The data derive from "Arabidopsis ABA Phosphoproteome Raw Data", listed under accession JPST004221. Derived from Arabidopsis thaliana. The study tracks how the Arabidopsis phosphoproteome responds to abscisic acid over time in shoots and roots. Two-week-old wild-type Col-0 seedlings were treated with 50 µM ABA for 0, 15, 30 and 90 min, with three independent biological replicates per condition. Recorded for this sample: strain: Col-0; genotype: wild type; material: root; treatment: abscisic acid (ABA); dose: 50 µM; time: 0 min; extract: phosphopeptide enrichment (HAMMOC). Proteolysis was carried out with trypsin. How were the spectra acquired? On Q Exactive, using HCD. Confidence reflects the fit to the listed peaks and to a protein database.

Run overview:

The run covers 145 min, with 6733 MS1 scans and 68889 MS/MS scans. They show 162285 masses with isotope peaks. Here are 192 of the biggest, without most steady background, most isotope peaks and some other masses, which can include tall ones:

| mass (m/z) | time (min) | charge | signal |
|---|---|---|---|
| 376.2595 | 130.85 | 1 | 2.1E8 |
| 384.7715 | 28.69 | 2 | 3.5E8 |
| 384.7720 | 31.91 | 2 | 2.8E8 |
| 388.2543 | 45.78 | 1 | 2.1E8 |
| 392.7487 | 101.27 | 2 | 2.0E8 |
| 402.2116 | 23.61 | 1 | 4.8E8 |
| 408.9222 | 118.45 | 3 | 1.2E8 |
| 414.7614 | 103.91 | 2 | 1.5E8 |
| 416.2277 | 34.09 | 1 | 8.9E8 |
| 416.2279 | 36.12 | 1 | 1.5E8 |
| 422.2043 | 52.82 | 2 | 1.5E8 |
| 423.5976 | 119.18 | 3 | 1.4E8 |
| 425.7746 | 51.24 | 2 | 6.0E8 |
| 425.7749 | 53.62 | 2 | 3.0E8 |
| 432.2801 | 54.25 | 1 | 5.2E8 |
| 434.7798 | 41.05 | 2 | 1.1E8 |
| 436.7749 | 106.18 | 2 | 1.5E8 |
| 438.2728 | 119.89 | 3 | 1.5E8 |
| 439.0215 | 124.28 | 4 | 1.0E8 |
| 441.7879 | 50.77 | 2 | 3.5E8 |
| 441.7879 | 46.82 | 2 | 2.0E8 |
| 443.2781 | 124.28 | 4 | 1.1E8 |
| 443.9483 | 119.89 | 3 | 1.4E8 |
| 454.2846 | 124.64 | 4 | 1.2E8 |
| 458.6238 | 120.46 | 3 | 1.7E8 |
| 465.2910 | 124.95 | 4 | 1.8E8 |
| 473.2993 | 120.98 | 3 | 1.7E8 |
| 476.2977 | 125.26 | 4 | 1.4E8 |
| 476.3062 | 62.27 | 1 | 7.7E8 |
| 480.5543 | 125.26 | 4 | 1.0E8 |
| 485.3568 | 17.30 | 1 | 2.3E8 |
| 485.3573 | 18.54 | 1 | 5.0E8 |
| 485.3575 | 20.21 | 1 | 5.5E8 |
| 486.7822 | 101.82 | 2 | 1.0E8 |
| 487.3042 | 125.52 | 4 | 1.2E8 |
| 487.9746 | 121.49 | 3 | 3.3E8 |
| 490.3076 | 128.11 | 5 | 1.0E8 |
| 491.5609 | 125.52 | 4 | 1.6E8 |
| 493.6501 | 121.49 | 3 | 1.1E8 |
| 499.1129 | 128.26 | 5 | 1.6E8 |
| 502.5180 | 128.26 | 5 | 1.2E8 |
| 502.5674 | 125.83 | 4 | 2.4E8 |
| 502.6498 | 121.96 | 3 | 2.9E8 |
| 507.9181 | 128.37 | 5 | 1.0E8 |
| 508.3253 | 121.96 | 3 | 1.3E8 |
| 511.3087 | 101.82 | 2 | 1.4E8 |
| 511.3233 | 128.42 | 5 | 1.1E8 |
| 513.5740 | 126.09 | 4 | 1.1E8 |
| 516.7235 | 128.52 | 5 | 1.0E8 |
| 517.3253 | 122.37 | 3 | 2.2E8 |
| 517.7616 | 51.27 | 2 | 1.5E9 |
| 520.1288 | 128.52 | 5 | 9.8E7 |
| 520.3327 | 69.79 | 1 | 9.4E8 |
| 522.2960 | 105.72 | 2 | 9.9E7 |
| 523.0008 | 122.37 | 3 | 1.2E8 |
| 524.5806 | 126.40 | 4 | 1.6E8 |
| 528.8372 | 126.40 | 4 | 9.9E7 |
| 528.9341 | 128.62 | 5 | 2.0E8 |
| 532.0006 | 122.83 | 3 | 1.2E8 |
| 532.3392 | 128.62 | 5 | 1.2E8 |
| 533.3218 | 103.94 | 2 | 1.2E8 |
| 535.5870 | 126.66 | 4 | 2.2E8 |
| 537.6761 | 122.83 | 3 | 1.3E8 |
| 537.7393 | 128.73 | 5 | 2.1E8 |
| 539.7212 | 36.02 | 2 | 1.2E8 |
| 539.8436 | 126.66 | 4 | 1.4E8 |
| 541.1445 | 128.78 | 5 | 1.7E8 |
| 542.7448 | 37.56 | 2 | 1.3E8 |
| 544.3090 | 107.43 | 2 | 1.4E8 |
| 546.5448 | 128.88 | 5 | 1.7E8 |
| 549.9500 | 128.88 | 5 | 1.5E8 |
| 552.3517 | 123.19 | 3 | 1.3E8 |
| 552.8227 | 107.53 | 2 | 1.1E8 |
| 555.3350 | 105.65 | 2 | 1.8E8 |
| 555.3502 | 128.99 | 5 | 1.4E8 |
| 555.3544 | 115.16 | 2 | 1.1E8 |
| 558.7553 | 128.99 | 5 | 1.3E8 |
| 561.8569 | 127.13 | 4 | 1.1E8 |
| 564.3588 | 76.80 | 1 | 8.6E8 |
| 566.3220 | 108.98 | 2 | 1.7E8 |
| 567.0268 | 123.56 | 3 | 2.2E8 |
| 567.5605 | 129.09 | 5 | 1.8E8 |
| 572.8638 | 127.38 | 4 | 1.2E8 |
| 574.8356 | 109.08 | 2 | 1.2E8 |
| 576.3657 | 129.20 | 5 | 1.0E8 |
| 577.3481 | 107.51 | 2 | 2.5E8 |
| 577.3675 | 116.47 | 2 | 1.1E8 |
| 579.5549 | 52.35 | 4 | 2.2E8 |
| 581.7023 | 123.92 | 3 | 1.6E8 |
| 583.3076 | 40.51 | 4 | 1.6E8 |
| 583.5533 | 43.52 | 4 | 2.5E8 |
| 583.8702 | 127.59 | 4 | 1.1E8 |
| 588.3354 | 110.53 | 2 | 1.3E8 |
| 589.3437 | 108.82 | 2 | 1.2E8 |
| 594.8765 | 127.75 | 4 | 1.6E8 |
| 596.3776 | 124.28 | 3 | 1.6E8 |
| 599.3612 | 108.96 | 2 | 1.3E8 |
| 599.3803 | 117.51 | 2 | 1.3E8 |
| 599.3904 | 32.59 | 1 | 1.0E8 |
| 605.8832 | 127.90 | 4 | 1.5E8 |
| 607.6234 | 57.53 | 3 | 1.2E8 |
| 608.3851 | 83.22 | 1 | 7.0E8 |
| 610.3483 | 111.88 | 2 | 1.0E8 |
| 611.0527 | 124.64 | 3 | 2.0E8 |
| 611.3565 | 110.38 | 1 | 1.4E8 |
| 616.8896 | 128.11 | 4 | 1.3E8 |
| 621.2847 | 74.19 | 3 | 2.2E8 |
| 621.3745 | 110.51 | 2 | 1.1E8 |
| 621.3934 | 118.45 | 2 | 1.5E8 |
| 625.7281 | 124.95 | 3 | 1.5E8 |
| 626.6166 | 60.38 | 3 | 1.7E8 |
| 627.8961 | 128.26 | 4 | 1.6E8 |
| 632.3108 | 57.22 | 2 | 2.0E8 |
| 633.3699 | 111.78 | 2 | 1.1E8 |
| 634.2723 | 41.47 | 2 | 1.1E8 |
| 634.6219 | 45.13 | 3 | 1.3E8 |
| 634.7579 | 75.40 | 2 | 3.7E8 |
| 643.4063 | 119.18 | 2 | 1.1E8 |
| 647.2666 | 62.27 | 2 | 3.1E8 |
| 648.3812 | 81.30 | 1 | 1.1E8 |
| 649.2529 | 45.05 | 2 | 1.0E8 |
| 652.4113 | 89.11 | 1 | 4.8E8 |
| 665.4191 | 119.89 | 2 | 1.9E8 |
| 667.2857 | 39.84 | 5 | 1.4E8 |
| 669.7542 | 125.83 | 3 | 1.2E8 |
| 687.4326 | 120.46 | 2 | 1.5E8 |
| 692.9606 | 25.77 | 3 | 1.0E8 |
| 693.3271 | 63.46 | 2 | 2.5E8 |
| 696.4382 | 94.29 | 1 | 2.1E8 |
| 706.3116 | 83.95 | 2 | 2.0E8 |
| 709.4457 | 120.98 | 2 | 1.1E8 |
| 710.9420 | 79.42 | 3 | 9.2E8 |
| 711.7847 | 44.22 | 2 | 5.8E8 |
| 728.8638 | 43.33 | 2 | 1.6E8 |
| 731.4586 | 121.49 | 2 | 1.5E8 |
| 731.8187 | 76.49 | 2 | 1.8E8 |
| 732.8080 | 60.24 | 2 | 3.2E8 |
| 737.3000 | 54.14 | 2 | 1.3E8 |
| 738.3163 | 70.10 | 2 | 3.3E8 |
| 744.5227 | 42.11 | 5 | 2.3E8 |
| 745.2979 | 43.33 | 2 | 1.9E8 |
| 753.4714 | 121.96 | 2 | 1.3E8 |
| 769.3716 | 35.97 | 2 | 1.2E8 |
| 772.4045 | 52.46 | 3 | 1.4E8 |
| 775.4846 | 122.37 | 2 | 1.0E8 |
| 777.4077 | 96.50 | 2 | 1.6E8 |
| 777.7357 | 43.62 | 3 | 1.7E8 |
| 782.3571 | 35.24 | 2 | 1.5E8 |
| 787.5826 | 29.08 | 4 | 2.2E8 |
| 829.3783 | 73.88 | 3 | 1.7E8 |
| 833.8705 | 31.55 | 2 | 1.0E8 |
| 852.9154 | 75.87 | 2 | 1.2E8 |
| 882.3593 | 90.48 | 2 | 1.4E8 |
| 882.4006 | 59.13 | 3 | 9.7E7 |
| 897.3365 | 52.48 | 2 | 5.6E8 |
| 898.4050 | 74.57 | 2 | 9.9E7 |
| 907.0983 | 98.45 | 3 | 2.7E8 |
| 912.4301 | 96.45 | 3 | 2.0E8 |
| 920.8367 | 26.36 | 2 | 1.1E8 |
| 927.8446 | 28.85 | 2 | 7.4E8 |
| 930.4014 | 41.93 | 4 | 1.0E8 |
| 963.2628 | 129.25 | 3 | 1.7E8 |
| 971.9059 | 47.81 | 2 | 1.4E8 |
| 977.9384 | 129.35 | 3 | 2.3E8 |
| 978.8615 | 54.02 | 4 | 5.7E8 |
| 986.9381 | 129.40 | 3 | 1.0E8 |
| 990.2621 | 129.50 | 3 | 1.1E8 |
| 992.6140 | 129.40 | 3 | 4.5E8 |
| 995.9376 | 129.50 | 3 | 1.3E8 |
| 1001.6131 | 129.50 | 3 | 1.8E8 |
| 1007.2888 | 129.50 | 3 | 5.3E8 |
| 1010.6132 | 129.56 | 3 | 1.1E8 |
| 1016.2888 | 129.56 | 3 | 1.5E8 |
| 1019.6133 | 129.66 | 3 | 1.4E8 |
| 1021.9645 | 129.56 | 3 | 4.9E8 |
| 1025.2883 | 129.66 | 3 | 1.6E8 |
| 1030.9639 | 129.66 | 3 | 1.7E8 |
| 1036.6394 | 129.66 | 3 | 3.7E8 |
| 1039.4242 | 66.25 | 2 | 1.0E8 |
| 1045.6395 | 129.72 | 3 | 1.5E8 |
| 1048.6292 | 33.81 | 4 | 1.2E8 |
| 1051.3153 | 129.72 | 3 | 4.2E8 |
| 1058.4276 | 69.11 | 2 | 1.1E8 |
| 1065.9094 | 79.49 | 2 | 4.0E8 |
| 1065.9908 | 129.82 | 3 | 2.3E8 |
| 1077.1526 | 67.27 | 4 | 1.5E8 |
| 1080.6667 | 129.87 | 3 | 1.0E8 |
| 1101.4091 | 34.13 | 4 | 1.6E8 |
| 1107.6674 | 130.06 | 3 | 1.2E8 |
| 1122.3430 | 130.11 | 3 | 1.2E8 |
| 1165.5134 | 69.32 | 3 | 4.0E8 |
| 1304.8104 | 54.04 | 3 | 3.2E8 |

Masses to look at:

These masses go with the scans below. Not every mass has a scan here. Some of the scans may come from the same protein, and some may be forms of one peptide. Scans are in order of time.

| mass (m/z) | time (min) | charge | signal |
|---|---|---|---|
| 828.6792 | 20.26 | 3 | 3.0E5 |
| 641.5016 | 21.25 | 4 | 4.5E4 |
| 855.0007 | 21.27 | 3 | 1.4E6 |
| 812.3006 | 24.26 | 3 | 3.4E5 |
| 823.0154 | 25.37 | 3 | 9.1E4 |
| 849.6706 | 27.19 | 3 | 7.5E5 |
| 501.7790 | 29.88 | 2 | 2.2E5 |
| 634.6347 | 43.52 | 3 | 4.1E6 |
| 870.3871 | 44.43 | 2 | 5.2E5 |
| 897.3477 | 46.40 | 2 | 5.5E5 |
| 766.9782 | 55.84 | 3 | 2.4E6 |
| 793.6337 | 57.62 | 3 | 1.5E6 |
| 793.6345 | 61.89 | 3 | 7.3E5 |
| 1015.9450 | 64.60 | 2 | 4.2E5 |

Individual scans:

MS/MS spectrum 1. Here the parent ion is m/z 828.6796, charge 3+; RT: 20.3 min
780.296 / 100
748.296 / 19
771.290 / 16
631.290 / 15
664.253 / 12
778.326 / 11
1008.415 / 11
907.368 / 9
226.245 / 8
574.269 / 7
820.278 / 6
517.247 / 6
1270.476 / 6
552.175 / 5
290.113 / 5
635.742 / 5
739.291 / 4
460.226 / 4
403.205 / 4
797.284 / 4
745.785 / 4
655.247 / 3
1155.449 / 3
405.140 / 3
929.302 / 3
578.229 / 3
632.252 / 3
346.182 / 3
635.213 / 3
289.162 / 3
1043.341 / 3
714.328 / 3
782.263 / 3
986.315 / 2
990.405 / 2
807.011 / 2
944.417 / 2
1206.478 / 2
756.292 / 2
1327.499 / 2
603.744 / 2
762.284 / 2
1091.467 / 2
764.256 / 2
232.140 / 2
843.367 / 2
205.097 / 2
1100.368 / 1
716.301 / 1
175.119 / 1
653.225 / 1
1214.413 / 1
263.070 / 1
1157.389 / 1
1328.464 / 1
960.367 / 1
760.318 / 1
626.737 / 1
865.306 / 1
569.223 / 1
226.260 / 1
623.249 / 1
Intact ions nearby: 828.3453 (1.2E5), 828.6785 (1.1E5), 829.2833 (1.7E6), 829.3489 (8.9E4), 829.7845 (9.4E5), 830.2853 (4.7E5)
Peak assignments: b14-NH3++ (745.785) | parent-CH4SO+++ (807.011) | b9 (960.367)
Best candidate: DRSEDAGNDAM[Oxidation]DVDDEQQSNKK as its M+1 isotope
ID confidence: about even
From: Nucleolar GTP-binding protein 1 (At1g50920, Q9C6I8), if the peptide is right

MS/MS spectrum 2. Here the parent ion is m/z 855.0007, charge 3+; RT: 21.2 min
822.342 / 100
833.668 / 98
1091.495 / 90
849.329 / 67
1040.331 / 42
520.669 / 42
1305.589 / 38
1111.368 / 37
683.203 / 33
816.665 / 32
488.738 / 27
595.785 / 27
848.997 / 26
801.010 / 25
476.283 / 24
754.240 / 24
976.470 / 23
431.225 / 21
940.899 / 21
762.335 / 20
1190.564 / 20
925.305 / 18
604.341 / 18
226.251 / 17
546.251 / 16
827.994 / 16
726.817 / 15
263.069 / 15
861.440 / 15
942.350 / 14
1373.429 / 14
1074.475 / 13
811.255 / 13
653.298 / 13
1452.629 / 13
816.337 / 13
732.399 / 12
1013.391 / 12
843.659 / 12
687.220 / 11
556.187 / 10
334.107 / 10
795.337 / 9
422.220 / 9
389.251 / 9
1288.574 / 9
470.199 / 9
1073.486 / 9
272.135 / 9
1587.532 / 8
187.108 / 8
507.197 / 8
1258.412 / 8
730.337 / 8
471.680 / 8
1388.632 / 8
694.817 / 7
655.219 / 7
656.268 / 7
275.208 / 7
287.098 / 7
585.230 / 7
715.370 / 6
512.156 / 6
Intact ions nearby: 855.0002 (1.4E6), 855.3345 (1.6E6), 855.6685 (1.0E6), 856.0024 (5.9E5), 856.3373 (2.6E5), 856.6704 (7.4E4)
Peak assignments: int M[Oxidation]D (263.069) | b2 (272.135) | y2 (275.208) | int GND (287.098) | int DAM[Oxidation] (334.107) | y3 (389.251) | y7-H2O++ (422.220) | y7++ (431.225) | b4-H3PO4 (470.199) | b9-H3PO4++ (471.680) | y4 (476.283) | y8++ (488.738) | b10-H3PO4++ (507.197) | b9-NH3++ (512.156) | b9++ (520.669) | y9++ (546.251) | b10++ (556.187) | b5-H3PO4 (585.230) | y10++ (595.785) | y5 (604.341) | y11++ (653.298) | b6-H3PO4 (656.268) | b5 (683.203) | b12++ (687.220) | y12-CH4SO++ (694.817) | y6-NH3 (715.370) | y12++ (726.817) | y13-CH4SO++ (730.337) | y6 (732.399) | b6 (754.240) | y13++ (762.335) | b7 (811.255) | parent-H3PO4+++ (822.342) | parent-CH4SO+++ (833.668) | parent-H2O+++ (848.997) | parent-NH3+++ (849.329) | y7 (861.440) | b8 (925.305) | y17++ (940.899) | b9-H3PO4 (942.350) | y8 (976.470) | b10-H3PO4 (1013.391) | b9 (1040.331) | y9-H2O (1073.486) | y9-NH3 (1074.475) | y9 (1091.495) | b10 (1111.368) | y10 (1190.564) | b11 (1258.412) | y11-NH3 (1288.574) | y11 (1305.589) | b12 (1373.429) | y12-CH4SO (1388.632) | y12 (1452.629) | b14 (1587.532)
Best candidate: DRS[Phospho]EDAGNDAM[Oxidation]DVDDEQQSNKK
ID confidence: almost certain
From: Nucleolar GTP-binding protein 1 (At1g50920, Q9C6I8)

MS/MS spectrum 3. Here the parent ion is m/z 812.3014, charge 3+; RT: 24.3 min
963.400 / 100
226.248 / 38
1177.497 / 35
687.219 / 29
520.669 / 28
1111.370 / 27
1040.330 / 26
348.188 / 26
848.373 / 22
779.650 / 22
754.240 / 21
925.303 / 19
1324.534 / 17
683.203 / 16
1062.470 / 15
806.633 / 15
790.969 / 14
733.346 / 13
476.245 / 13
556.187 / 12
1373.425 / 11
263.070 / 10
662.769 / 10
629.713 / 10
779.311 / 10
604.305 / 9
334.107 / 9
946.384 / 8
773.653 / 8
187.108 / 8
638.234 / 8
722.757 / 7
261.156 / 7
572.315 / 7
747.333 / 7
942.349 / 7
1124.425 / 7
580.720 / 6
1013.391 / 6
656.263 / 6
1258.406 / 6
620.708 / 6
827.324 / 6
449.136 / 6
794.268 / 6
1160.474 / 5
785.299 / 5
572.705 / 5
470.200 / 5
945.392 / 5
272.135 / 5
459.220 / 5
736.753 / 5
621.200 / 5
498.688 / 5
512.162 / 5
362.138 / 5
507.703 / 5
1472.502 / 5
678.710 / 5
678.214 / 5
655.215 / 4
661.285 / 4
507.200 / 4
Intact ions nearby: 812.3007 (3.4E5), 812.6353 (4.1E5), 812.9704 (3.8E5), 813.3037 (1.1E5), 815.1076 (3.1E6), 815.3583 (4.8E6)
Compared with scan 2, the neutral mass is about 128.10 Da lighter. Recurring here: scan 2's b8, b9, b9++, b10, b10++, b11, b12 and b12++. Shifted by that mass: scan 2's y3 to 261.156 (y2 here), y4 to 348.188 (y3 here), y5 to 476.245 (y4 here), y6 to 604.305 (y5 here), y7 to 733.346 (y6 here).
Peak assignments: y2 (261.156) | int M[Oxidation]D (263.070) | b2 (272.135) | int DAM[Oxidation] (334.107) | y3 (348.188) | int M[Oxidation]DV (362.138) | int DAM[Oxidation]D (449.136) | y4-NH3 (459.220) | b4-H3PO4 (470.200) | y4 (476.245) | b10-H3PO4++ (507.200) | b10-H3PO4++ M+1 (507.703) | b9++ (520.669) | b10++ (556.187) | b11-H3PO4++ (580.720) | y5 (604.305) | b12-H3PO4++ (638.234) | b6-H3PO4 (656.263) | y11++ (662.769) | b12-H2O++ (678.214) | b12-NH3++ (678.710) | b5 (683.203) | b12++ (687.219) | y6 (733.346) | b13++ (736.753) | b6 (754.240) | parent-H3PO4+++ (779.650) | parent-CH4SO+++ (790.969) | b14++ (794.268) | parent-NH3+++ (806.633) | b8-H3PO4 (827.324) | y7 (848.373) | b8 (925.303) | b9-H3PO4 (942.349) | y8-H2O (945.392) | y8 (963.400) | b10-H3PO4 (1013.391) | b9 (1040.330) | y9 (1062.470) | b10 (1111.370) | y10-NH3 (1160.474) | y10 (1177.497) | b11 (1258.406) | y11 (1324.534) | b12 (1373.425) | b13 (1472.502)
Best candidate: DRS[Phospho]EDAGNDAM[Oxidation]DVDDEQQSNK
ID confidence: almost certain
From: Nucleolar GTP-binding protein 1 (At1g50920, Q9C6I8)

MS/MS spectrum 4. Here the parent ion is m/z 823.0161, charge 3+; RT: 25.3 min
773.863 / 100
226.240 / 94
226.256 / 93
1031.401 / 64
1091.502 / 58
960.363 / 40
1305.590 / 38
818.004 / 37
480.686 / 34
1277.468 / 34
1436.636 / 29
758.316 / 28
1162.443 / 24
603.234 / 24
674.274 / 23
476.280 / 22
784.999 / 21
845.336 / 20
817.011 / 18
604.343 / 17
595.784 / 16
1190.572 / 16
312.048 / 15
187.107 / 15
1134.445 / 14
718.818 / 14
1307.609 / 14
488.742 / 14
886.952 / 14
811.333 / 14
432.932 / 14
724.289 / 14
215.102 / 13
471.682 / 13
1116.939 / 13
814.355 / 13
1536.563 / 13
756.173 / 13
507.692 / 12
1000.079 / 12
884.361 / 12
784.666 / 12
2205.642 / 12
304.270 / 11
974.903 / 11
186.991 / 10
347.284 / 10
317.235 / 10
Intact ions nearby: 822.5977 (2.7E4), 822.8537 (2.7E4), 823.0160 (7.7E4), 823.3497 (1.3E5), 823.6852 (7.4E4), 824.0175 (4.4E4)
Compared with scan 2, the neutral mass is about 95.95 Da lighter. The peaks in common include that scan's y4, y5, y8++, y9, y10, y10++ and y11. Moved by the same mass: scan 2's b11 to 1162.443, b12 to 1277.468.
Peak assignments: int DV-CO (187.107) | int DV (215.102) | b9-H2O++ (471.682) | y4 (476.280) | b9++ (480.686) | y8++ (488.742) | b10-NH3++ (507.692) | y10++ (595.784) | b5 (603.234) | y5 (604.343) | b6 (674.274) | y12++ (718.818) | y21+++ (784.666) | y21+++ M+1 (784.999) | parent-H2O+++ (817.011) | b8 (845.336) | b9 (960.363) | b10 (1031.401) | y9 (1091.502) | a11 (1134.445) | b11 (1162.443) | y10 (1190.572) | b12 (1277.468) | y11 (1305.590) | y12 (1436.636)
Best candidate: DRSEDAGNDAMDVDDEQQSNKK
ID confidence: almost certain
From: Nucleolar GTP-binding protein 1 (At1g50920, Q9C6I8)

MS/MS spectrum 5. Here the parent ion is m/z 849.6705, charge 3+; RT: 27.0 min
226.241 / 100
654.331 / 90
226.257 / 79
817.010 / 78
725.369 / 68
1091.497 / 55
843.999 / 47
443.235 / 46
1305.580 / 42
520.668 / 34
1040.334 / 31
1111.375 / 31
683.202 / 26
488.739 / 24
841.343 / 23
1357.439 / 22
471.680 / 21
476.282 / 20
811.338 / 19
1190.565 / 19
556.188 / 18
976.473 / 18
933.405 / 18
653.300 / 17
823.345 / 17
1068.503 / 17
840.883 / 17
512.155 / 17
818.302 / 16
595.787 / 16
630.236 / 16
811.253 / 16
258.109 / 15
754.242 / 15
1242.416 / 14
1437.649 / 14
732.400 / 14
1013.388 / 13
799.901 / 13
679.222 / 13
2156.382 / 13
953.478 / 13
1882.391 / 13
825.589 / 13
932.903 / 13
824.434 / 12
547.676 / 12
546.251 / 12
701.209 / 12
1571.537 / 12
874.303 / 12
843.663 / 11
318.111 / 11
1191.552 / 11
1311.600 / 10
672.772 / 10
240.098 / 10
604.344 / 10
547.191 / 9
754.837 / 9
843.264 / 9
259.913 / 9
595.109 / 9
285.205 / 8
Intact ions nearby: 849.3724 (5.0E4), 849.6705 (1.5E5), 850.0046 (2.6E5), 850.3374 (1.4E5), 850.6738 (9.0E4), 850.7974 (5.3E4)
Relative to scan 2, the neutral mass is about 15.99 Da lighter. Recurring here: that scan's y8, y8++, y9, y9++, y10, y10++, y11 and y11++. Moved by the same mass, divided by the ion's charge: scan 2's b11 to 1242.416, b12 to 1357.439, b12++ to 679.222, b14 to 1571.537, y17++ to 932.903.
Peak assignments: int DAM (318.111) | b9-H3PO4++ (471.680) | y4 (476.282) | y8++ (488.739) | b9-NH3++ (512.155) | b9++ (520.668) | y9++ (546.251) | b10-NH3++ (547.676) | b10++ (556.188) | y10++ (595.787) | y5 (604.344) | b12-H3PO4++ (630.236) | y11++ (653.300) | b12++ (679.222) | b5 (683.202) | y6 (732.400) | b6 (754.242) | b7 (811.253) | parent-H3PO4+++ (817.010) | parent-H2O+++ (843.663) | parent-NH3+++ (843.999) | y17++ (932.903) | y17++ M+1 (933.405) | y8 (976.473) | b10-H3PO4 (1013.388) | b9 (1040.334) | y9 (1091.497) | b10 (1111.375) | y10 (1190.565) | b11 (1242.416) | y11 (1305.580) | b12 (1357.439) | b14 (1571.537)
Best candidate: DRS[Phospho]EDAGNDAMDVDDEQQSNKK
ID confidence: almost certain
From: Nucleolar GTP-binding protein 1 (At1g50920, Q9C6I8)
Likely also present: EQEDQDEVAPNPGNR (2+), giving b2 (258.109) | y4 (443.235) | y6 (654.331) | y7 (725.369) | y8 (824.434) | b7 (874.303) | y9 (953.478) | y10 (1068.503) | y12 (1311.600)

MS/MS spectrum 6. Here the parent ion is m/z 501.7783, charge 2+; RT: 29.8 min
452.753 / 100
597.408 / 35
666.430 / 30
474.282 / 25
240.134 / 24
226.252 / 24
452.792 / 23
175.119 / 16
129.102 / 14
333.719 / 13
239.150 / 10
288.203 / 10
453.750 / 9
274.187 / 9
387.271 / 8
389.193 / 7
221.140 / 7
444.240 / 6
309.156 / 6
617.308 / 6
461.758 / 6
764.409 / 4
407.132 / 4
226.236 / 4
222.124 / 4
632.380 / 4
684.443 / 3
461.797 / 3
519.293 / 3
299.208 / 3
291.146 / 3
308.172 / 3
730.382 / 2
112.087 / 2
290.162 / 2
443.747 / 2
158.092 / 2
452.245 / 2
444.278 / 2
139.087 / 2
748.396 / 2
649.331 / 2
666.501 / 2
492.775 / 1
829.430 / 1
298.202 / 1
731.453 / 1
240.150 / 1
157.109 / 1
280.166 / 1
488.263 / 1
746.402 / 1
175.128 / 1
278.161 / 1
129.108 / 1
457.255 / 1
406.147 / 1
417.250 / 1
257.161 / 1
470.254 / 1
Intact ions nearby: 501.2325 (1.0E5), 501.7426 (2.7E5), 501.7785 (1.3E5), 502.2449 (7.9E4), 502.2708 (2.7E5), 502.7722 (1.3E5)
Peak assignments: none
Best candidate: no peptide assigned

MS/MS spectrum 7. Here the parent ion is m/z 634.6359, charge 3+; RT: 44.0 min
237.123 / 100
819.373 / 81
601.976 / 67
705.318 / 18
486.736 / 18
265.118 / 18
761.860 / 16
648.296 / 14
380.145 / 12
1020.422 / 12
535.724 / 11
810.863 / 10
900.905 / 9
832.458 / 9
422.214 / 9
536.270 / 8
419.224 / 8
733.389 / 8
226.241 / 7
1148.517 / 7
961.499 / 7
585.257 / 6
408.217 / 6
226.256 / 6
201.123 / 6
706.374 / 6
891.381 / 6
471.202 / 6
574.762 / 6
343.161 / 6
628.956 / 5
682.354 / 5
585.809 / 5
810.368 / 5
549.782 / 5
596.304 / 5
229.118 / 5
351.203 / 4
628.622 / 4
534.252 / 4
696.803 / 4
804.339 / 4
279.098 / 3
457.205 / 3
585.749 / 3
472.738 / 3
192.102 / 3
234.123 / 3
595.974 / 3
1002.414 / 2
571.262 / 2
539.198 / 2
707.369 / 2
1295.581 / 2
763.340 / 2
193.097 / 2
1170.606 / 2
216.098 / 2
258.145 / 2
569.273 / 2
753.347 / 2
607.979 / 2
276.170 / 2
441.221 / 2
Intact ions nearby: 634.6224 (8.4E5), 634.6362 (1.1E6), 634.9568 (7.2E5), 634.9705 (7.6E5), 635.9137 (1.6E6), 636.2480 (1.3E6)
Peak assignments: b2 (216.098) | y2-H2O (276.170) | y3 (351.203) | y8-NH3++ (408.217) | b8-H3PO4++ (422.214) | b4-H3PO4 (441.221) | b8++ (471.202) | y9-NH3++ (472.738) | b9-H3PO4++ (486.736) | b9++ (535.724) | b10-H3PO4++ (536.270) | b4 (539.198) | y10++ (549.782) | b10++ (585.257) | b11-H3PO4++ (585.809) | parent-H3PO4+++ (601.976) | parent-NH3+++ (628.956) | y13++ (682.354) | y7 (733.389) | b7 (804.339) | y8 (832.458) | y9 (961.499) | b11-H3PO4 (1170.606)
Best candidate: SQS[Phospho]RPPAHEVVPGEGFK
ID confidence: more likely than not
Could also be: S[Phospho]QSRPPAHEVVPGEGFK [less likely]
From: Nucleolar GTP-binding protein 1 (At1g50920, Q9C6I8)

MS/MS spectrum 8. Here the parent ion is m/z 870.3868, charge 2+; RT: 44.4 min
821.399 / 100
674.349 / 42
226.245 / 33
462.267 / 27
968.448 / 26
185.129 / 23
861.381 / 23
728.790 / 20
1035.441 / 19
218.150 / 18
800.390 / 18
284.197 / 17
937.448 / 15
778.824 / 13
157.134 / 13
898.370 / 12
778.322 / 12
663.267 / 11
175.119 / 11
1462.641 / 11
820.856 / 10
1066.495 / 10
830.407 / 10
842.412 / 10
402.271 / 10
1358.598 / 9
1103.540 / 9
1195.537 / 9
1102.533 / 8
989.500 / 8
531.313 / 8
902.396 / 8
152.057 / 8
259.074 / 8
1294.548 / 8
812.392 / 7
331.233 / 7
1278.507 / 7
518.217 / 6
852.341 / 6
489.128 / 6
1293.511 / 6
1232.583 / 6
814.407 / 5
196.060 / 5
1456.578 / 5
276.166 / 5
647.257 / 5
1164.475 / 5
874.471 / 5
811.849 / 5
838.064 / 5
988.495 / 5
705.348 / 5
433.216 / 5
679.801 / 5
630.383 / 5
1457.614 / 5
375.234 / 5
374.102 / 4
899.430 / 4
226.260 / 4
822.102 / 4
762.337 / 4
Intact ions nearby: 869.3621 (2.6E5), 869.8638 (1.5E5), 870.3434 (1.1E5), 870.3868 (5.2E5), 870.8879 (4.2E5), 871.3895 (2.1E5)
Peak assignments: a2 (157.134) | y1 (175.119) | b2 (185.129) | y2 (276.166) | b3 (284.197) | y3 (375.234) | y4 (462.267) | y9++ (518.217) | y11++ (647.257) | y6 (674.349) | y12-H3PO4++ (679.801) | b6 (705.348) | y12++ (728.790) | y13++ (778.322) | y13++ M+1 (778.824) | y8-H3PO4 (800.390) | a7 (814.407) | parent-H3PO4++ (821.399) | b7 (842.412) | parent-H2O++ (861.381) | y8 (898.370) | b8 (899.430) | y9-H3PO4 (937.448) | b9-H3PO4 (968.448) | y9 (1035.441) | y10-H3PO4 (1066.495) | y10 (1164.475) | y11-H3PO4 (1195.537) | b11 (1278.507) | y11 (1293.511) | y12-H3PO4 (1358.598) | y12 (1456.578)
Best candidate: AIVYEEHGS[Phospho]PDSVTR
ID confidence: almost certain
From: Enoyl-[acyl-carrier-protein] reductase, mitochondrial (At3g45770, Q8LCU7)

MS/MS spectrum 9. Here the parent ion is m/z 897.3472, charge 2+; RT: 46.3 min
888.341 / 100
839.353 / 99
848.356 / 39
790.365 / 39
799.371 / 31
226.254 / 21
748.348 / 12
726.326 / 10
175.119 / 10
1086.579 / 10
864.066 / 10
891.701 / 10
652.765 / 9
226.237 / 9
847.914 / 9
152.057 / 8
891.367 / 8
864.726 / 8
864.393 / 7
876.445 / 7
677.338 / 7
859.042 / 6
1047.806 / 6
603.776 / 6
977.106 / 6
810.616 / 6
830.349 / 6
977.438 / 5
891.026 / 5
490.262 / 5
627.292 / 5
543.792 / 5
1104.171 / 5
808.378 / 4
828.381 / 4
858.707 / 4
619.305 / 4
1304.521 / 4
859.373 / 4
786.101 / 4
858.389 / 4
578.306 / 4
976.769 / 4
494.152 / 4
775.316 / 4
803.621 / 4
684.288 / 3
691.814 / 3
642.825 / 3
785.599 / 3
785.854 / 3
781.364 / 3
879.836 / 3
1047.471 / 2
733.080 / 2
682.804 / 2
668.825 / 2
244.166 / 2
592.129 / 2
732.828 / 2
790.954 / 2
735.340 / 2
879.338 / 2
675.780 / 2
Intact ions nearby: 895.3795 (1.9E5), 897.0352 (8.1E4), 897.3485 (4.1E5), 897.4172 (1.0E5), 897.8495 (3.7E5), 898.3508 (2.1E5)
Peak assignments: y1 (175.119) | y4 (490.262) | y9++ (543.792) | y10-H3PO4++ (578.306) | y5 (619.305) | y10++ (627.292) | y11-H3PO4++ (642.825) | y11-H2O++ (682.804) | y11++ (691.814) | y12-H3PO4++ (726.326) | y6 (748.348) | y12++ (775.316) | parent-H3PO4++ (848.356) | y7 (876.445) | parent-H2O++ (888.341) | y9 (1086.579)
Best candidate: EDS[Phospho]ES[Phospho]PIKEESLDR
ID confidence: almost certain
From: SAM domain-containing protein (AXX17_At3g42950, A0A178VKI3)

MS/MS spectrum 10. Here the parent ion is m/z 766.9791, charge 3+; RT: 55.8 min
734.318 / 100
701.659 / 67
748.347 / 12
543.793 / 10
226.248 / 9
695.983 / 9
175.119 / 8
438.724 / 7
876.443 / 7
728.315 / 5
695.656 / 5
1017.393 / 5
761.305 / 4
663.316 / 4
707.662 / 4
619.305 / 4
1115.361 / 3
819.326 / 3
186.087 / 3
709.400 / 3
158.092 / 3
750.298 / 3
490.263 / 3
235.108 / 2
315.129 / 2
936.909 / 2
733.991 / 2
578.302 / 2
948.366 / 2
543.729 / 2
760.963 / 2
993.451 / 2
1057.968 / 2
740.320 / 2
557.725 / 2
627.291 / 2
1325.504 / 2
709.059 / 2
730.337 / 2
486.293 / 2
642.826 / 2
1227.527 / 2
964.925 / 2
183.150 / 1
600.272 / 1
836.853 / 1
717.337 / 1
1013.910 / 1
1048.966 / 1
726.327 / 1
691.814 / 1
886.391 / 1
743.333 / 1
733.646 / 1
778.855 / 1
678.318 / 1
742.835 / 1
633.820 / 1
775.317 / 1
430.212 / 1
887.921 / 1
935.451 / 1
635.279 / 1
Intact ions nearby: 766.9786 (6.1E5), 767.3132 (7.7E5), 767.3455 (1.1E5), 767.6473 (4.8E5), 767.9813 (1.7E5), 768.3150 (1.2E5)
Against scan 9, the neutral mass is about 505.24 Da heavier. The peaks in common include that scan's y4, y5, y6, y7, y9++, y10++, y11++ and y12++.
Peak assignments: y1-NH3 (158.092) | y1 (175.119) | a2 (235.108) | y7-NH3++ (430.212) | y7++ (438.724) | y4 (490.263) | y9++ (543.793) | y10-H3PO4++ (578.302) | y5 (619.305) | y10++ (627.291) | b5 (635.279) | y11-H3PO4++ (642.826) | y11++ (691.814) | y12-H3PO4++ (726.327) | y6-H2O (730.337) | parent-H3PO4+++ (734.318) | y6 (748.347) | b6 (750.298) | parent-NH3+++ (761.305) | y12++ (775.317) | b7-H3PO4 (819.326) | y7 (876.443) | b8-H3PO4 (948.366) | b17-H3PO4++ (1013.910) | b9-H3PO4 (1115.361) | b11-H3PO4 (1325.504)
Best candidate: DFSREDS[Phospho]ES[Phospho]PIKEESLDR
ID confidence: almost certain
From: SAM domain-containing protein (AXX17_At3g42950, A0A178VKI3)

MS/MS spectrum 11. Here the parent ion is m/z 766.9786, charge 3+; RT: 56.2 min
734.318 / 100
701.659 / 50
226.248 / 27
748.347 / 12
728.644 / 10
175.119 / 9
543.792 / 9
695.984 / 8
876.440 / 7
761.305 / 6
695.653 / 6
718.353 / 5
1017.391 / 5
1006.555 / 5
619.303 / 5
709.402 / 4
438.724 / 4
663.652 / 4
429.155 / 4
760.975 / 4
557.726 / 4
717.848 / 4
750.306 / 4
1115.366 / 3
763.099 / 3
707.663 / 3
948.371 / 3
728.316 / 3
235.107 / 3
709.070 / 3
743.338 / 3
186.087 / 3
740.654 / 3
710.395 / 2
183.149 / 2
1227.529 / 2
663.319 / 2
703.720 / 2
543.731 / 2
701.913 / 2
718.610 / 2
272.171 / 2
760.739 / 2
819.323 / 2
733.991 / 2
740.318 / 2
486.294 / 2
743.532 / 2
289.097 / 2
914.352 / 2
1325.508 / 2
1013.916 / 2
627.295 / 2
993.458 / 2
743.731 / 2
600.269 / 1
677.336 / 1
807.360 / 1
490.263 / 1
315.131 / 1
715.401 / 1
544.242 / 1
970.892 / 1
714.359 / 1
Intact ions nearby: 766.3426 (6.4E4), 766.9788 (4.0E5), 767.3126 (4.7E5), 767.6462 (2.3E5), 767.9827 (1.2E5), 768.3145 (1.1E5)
Same precursor as scan 10 and at about the same time. The peaks in common include that scan's y1, y4, y5, y6, y7, y7++, y9++ and y10++.
Peak assignments: y1 (175.119) | a2 (235.107) | y7++ (438.724) | y4 (490.263) | y9++ (543.792) | y5 (619.303) | y10++ (627.295) | parent-H3PO4+++ (734.318) | y6 (748.347) | b6 (750.306) | parent-H2O+++ (760.975) | parent-NH3+++ (761.305) | b7-H3PO4 (819.323) | y7 (876.440) | b8-H3PO4 (948.371) | b17-H3PO4++ (1013.916) | b9-H3PO4 (1115.366) | b11-H3PO4 (1325.508)
Best candidate: DFSREDS[Phospho]ES[Phospho]PIKEESLDR
ID confidence: highly likely
From: SAM domain-containing protein (AXX17_At3g42950, A0A178VKI3)

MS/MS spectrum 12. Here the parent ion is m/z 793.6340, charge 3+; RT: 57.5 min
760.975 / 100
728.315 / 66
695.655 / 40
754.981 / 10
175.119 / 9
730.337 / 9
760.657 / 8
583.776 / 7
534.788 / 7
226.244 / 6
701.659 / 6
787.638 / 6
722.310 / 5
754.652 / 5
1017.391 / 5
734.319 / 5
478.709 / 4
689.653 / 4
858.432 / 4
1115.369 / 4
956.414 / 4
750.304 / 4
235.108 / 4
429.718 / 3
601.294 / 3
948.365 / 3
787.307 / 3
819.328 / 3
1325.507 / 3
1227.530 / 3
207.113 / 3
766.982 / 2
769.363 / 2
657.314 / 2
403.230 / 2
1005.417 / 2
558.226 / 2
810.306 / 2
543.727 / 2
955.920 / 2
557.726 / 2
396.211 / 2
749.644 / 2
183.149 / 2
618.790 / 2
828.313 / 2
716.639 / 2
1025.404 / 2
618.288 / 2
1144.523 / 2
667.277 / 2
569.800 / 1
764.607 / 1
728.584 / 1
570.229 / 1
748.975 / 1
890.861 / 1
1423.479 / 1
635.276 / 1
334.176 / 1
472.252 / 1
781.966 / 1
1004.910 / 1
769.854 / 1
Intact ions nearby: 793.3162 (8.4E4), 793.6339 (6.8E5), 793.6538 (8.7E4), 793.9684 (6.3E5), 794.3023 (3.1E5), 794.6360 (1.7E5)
Against scan 10, the neutral mass is about 79.96 Da heavier. The peaks in common include that scan's b5, b6 and y1. Moved by the same mass, divided by the ion's charge: scan 10's y4 to 570.229, y6 to 828.313, y7 to 956.414, y7++ to 478.709, y9++ to 583.776.
Peak assignments: y1 (175.119) | a2 (235.108) | y3 (403.230) | y7-H3PO4++ (429.718) | y4-H3PO4 (472.252) | y7++ (478.709) | y9-H3PO4++ (534.788) | y4 (570.229) | y9++ (583.776) | y5-H3PO4 (601.294) | y10-H3PO4++ (618.288) | y10-H3PO4++ M+1 (618.790) | b5 (635.276) | y10++ (667.277) | a6 (722.310) | y6-H3PO4 (730.337) | b6 (750.304) | parent-H3PO4+++ (760.975) | parent-H2O+++ (787.638) | y6-H2O (810.306) | b7-H3PO4 (819.328) | y6 (828.313) | y7-H3PO4 (858.432) | b8-H3PO4 (948.365) | y7 (956.414) | b9-H3PO4 (1115.369) | b11-H3PO4 (1325.507) | b11 (1423.479)
Best candidate: DFSREDS[Phospho]ES[Phospho]PIKEES[Phospho]LDR
ID confidence: almost certain
From: SAM domain-containing protein (AXX17_At3g42950, A0A178VKI3)

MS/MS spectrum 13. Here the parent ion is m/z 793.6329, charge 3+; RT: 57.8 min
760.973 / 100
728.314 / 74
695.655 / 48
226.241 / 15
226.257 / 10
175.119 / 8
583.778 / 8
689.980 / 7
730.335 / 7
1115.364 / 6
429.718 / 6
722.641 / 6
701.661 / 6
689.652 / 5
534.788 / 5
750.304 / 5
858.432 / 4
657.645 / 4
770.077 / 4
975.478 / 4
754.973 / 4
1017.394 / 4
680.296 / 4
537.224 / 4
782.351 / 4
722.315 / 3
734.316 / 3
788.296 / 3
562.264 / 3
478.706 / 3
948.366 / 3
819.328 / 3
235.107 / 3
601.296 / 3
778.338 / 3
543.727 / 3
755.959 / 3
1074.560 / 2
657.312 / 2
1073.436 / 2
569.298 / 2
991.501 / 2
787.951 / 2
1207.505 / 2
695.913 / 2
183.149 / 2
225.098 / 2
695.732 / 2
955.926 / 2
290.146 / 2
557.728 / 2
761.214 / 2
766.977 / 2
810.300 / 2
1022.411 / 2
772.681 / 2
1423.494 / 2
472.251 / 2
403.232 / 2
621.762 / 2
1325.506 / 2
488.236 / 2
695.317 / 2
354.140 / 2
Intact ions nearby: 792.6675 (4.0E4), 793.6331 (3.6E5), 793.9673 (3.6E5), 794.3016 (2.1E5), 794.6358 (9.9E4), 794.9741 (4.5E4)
Same precursor as scan 12 and at about the same time. Recurring here: that scan's b6, b11, y1, y3, y7++ and y9++.
Peak assignments: y1 (175.119) | a2 (235.107) | y2 (290.146) | y3 (403.232) | y7-H3PO4++ (429.718) | y4-H3PO4 (472.251) | y7++ (478.706) | y9-H3PO4++ (534.788) | y9++ (583.778) | y5-H3PO4 (601.296) | a6 (722.315) | y6-H3PO4 (730.335) | b6 (750.304) | parent-H3PO4+++ (760.973) | parent-NH3+++ (787.951) | y6-H2O (810.300) | b7-H3PO4 (819.328) | y7-H3PO4 (858.432) | b8-H3PO4 (948.366) | b9-H3PO4 (1115.364) | b11-H3PO4 (1325.506) | b11 (1423.494)
Best candidate: DFSREDS[Phospho]ES[Phospho]PIKEES[Phospho]LDR
ID confidence: highly likely
From: SAM domain-containing protein (AXX17_At3g42950, A0A178VKI3)

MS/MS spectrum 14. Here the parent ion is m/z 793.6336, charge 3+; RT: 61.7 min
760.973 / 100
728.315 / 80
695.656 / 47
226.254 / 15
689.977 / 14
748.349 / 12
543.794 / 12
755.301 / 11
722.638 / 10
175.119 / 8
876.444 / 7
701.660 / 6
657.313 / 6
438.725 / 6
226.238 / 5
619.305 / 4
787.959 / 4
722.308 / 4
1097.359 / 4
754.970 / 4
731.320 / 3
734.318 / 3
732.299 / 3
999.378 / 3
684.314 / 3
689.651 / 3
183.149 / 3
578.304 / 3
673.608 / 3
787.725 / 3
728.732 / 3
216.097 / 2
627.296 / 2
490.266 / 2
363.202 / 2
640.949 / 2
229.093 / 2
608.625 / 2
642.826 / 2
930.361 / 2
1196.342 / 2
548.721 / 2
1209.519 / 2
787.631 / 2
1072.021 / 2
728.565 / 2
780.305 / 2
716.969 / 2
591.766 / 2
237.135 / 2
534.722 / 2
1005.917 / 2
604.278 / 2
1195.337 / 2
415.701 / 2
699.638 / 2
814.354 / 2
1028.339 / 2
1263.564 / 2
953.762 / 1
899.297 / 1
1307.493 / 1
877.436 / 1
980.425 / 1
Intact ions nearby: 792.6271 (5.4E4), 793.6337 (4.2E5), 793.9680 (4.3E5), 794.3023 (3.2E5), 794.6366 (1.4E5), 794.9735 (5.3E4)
Against scan 10, the neutral mass is about 79.96 Da heavier. Recurring here: scan 10's y1, y4, y5, y6, y7, y7++, y9++ and y10++.
Peak assignments: y1 (175.119) | y7++ (438.725) | y4 (490.266) | y9++ (543.794) | y10-H3PO4++ (578.304) | y5 (619.305) | y10++ (627.296) | y11-H3PO4++ (642.826) | y6-NH3 (731.320) | b6-H3PO4 (732.299) | y6 (748.349) | parent-H3PO4+++ (760.973) | parent-H2O+++ (787.631) | parent-NH3+++ (787.959) | y7 (876.444) | b7-H3PO4 (899.297) | b8-H3PO4 (1028.339) | b9-H3PO4 (1195.337) | b9-H3PO4 M+1 (1196.342)
Best candidate: DFS[Phospho]REDS[Phospho]ES[Phospho]PIKEESLDR
ID confidence: highly likely
From: SAM domain-containing protein (AXX17_At3g42950, A0A178VKI3)

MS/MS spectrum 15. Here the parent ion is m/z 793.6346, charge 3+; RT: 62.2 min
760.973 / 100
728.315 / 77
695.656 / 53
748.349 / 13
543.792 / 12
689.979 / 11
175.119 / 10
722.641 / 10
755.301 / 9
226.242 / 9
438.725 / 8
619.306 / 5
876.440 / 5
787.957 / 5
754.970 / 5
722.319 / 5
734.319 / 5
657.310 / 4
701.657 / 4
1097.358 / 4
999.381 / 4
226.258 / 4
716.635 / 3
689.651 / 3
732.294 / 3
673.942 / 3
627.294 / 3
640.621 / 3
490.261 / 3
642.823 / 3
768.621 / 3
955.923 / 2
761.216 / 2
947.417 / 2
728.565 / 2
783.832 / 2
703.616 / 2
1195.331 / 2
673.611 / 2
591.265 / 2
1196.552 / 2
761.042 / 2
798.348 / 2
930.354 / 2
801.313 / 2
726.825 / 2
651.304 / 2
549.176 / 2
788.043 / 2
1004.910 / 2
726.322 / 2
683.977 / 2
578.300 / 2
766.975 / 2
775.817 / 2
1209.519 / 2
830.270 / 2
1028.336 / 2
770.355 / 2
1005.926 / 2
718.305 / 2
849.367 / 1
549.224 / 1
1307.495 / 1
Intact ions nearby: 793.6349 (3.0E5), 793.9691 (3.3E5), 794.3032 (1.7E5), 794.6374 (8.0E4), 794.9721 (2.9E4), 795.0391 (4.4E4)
The same precursor as scan 14 and at about the same time. Recurring here: scan 14's y1, y4, y5, y6, y7, y7++, y9++ and y10++.
Peak assignments: y1 (175.119) | y7++ (438.725) | y4 (490.261) | y9++ (543.792) | y10-H3PO4++ (578.300) | y5 (619.306) | y10++ (627.294) | y11-H3PO4++ (642.823) | y12-H3PO4++ (726.322) | y12-H3PO4++ M+1 (726.825) | b6-H3PO4 (732.294) | y6 (748.349) | parent-H3PO4+++ (760.973) | y13-H3PO4++ (783.832) | parent-NH3+++ (787.957) | b6 (830.270) | y7 (876.440) | b8-H3PO4 (1028.336) | b9-H3PO4 (1195.331)
Best candidate: DFS[Phospho]REDS[Phospho]ES[Phospho]PIKEESLDR
ID confidence: highly likely
From: SAM domain-containing protein (AXX17_At3g42950, A0A178VKI3)

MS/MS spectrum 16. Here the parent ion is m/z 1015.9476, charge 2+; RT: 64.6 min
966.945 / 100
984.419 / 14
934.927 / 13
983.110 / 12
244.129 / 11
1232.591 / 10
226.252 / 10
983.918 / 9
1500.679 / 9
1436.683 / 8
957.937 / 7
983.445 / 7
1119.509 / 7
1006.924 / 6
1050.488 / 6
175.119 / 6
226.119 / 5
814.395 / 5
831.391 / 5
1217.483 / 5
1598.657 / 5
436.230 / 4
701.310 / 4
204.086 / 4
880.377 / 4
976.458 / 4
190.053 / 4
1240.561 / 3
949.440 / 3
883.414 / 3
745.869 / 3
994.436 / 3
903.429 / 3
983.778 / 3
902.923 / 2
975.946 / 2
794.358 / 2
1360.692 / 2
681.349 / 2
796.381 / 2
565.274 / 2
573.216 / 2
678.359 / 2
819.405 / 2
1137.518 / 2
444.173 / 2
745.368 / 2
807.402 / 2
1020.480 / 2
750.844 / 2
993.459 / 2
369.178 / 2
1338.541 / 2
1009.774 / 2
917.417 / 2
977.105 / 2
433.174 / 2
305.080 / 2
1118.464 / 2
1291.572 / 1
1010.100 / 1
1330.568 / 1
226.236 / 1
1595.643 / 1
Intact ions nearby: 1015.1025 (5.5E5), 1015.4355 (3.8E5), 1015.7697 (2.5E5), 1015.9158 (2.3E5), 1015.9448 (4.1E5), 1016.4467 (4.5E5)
Peak assignments: y1 (175.119) | a3 (244.129) | y4 (436.230) | b5 (444.173) | y5 (565.274) | b6 (573.216) | y6 (678.359) | b7 (701.310) | y14-H3PO4++ (745.368) | y14-H3PO4++ M+1 (745.869) | y14++ (794.358) | b8-H2O (796.381) | y7 (807.402) | b8 (814.395) | y16-H3PO4++ (831.391) | y16++ (880.377) | b9-H3PO4 (883.414) | y18-H3PO4++ (917.417) | parent-H3PO4++ (966.945) | y9 (993.459) | parent-H2O++ (1006.924) | y10 (1050.488) | y11-H3PO4 (1119.509) | y11 (1217.483) | y12-H3PO4 (1232.591) | y12 (1330.568) | y13-H3PO4 (1360.692) | b15 (1595.643)
Best candidate: VGDGDEKIS[Phospho]GGEELEGGFR
ID confidence: highly likely
From: SAM domain-containing protein (AXX17_At3g42950, A0A178VKI3)

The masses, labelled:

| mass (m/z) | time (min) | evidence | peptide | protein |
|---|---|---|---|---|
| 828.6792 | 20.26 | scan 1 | DRSEDAGNDAM[Oxidation]DVDDEQQSNKK as its M+1 isotope (only a guess) | At1g50920, if the peptide is right |
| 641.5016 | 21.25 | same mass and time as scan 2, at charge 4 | DRS[Phospho]EDAGNDAM[Oxidation]DVDDEQQSNKK | At1g50920 |
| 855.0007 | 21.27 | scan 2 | DRS[Phospho]EDAGNDAM[Oxidation]DVDDEQQSNKK | At1g50920 |
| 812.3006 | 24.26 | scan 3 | DRS[Phospho]EDAGNDAM[Oxidation]DVDDEQQSNK | At1g50920 |
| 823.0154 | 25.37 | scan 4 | DRSEDAGNDAMDVDDEQQSNKK | At1g50920 |
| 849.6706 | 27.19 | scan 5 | DRS[Phospho]EDAGNDAMDVDDEQQSNKK | At1g50920 |
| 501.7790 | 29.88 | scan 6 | unassigned | - |
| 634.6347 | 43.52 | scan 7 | SQS[Phospho]RPPAHEVVPGEGFK (site uncertain) | At1g50920 |
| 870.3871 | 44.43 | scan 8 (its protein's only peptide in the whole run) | AIVYEEHGS[Phospho]PDSVTR | At3g45770 (rests on one peptide) |
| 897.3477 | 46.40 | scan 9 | EDS[Phospho]ES[Phospho]PIKEESLDR | SAM domain-containing protein (A0A178VKI3) |
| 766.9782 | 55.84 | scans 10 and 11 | DFSREDS[Phospho]ES[Phospho]PIKEESLDR | SAM domain-containing protein (A0A178VKI3) |
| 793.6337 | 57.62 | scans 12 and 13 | DFSREDS[Phospho]ES[Phospho]PIKEES[Phospho]LDR | SAM domain-containing protein (A0A178VKI3) |
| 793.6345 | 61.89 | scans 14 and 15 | DFS[Phospho]REDS[Phospho]ES[Phospho]PIKEESLDR | SAM domain-containing protein (A0A178VKI3) |
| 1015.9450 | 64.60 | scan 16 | VGDGDEKIS[Phospho]GGEELEGGFR | SAM domain-containing protein (A0A178VKI3) |

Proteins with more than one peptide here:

- Scans 2, 3, 4, 5 and 7: 3 peptides of Nucleolar GTP-binding protein 1 (At1g50920, Q9C6I8). These scans cover residues 566-587 and 602-618 of its 671 residues. Scan 1 may belong here too.
- Scans 9, 10, 11, 12, 13, 14, 15 and 16: 3 peptides of SAM domain-containing protein (AXX17_At3g42950, A0A178VKI3). These scans cover residues 149-185 of its 279 residues.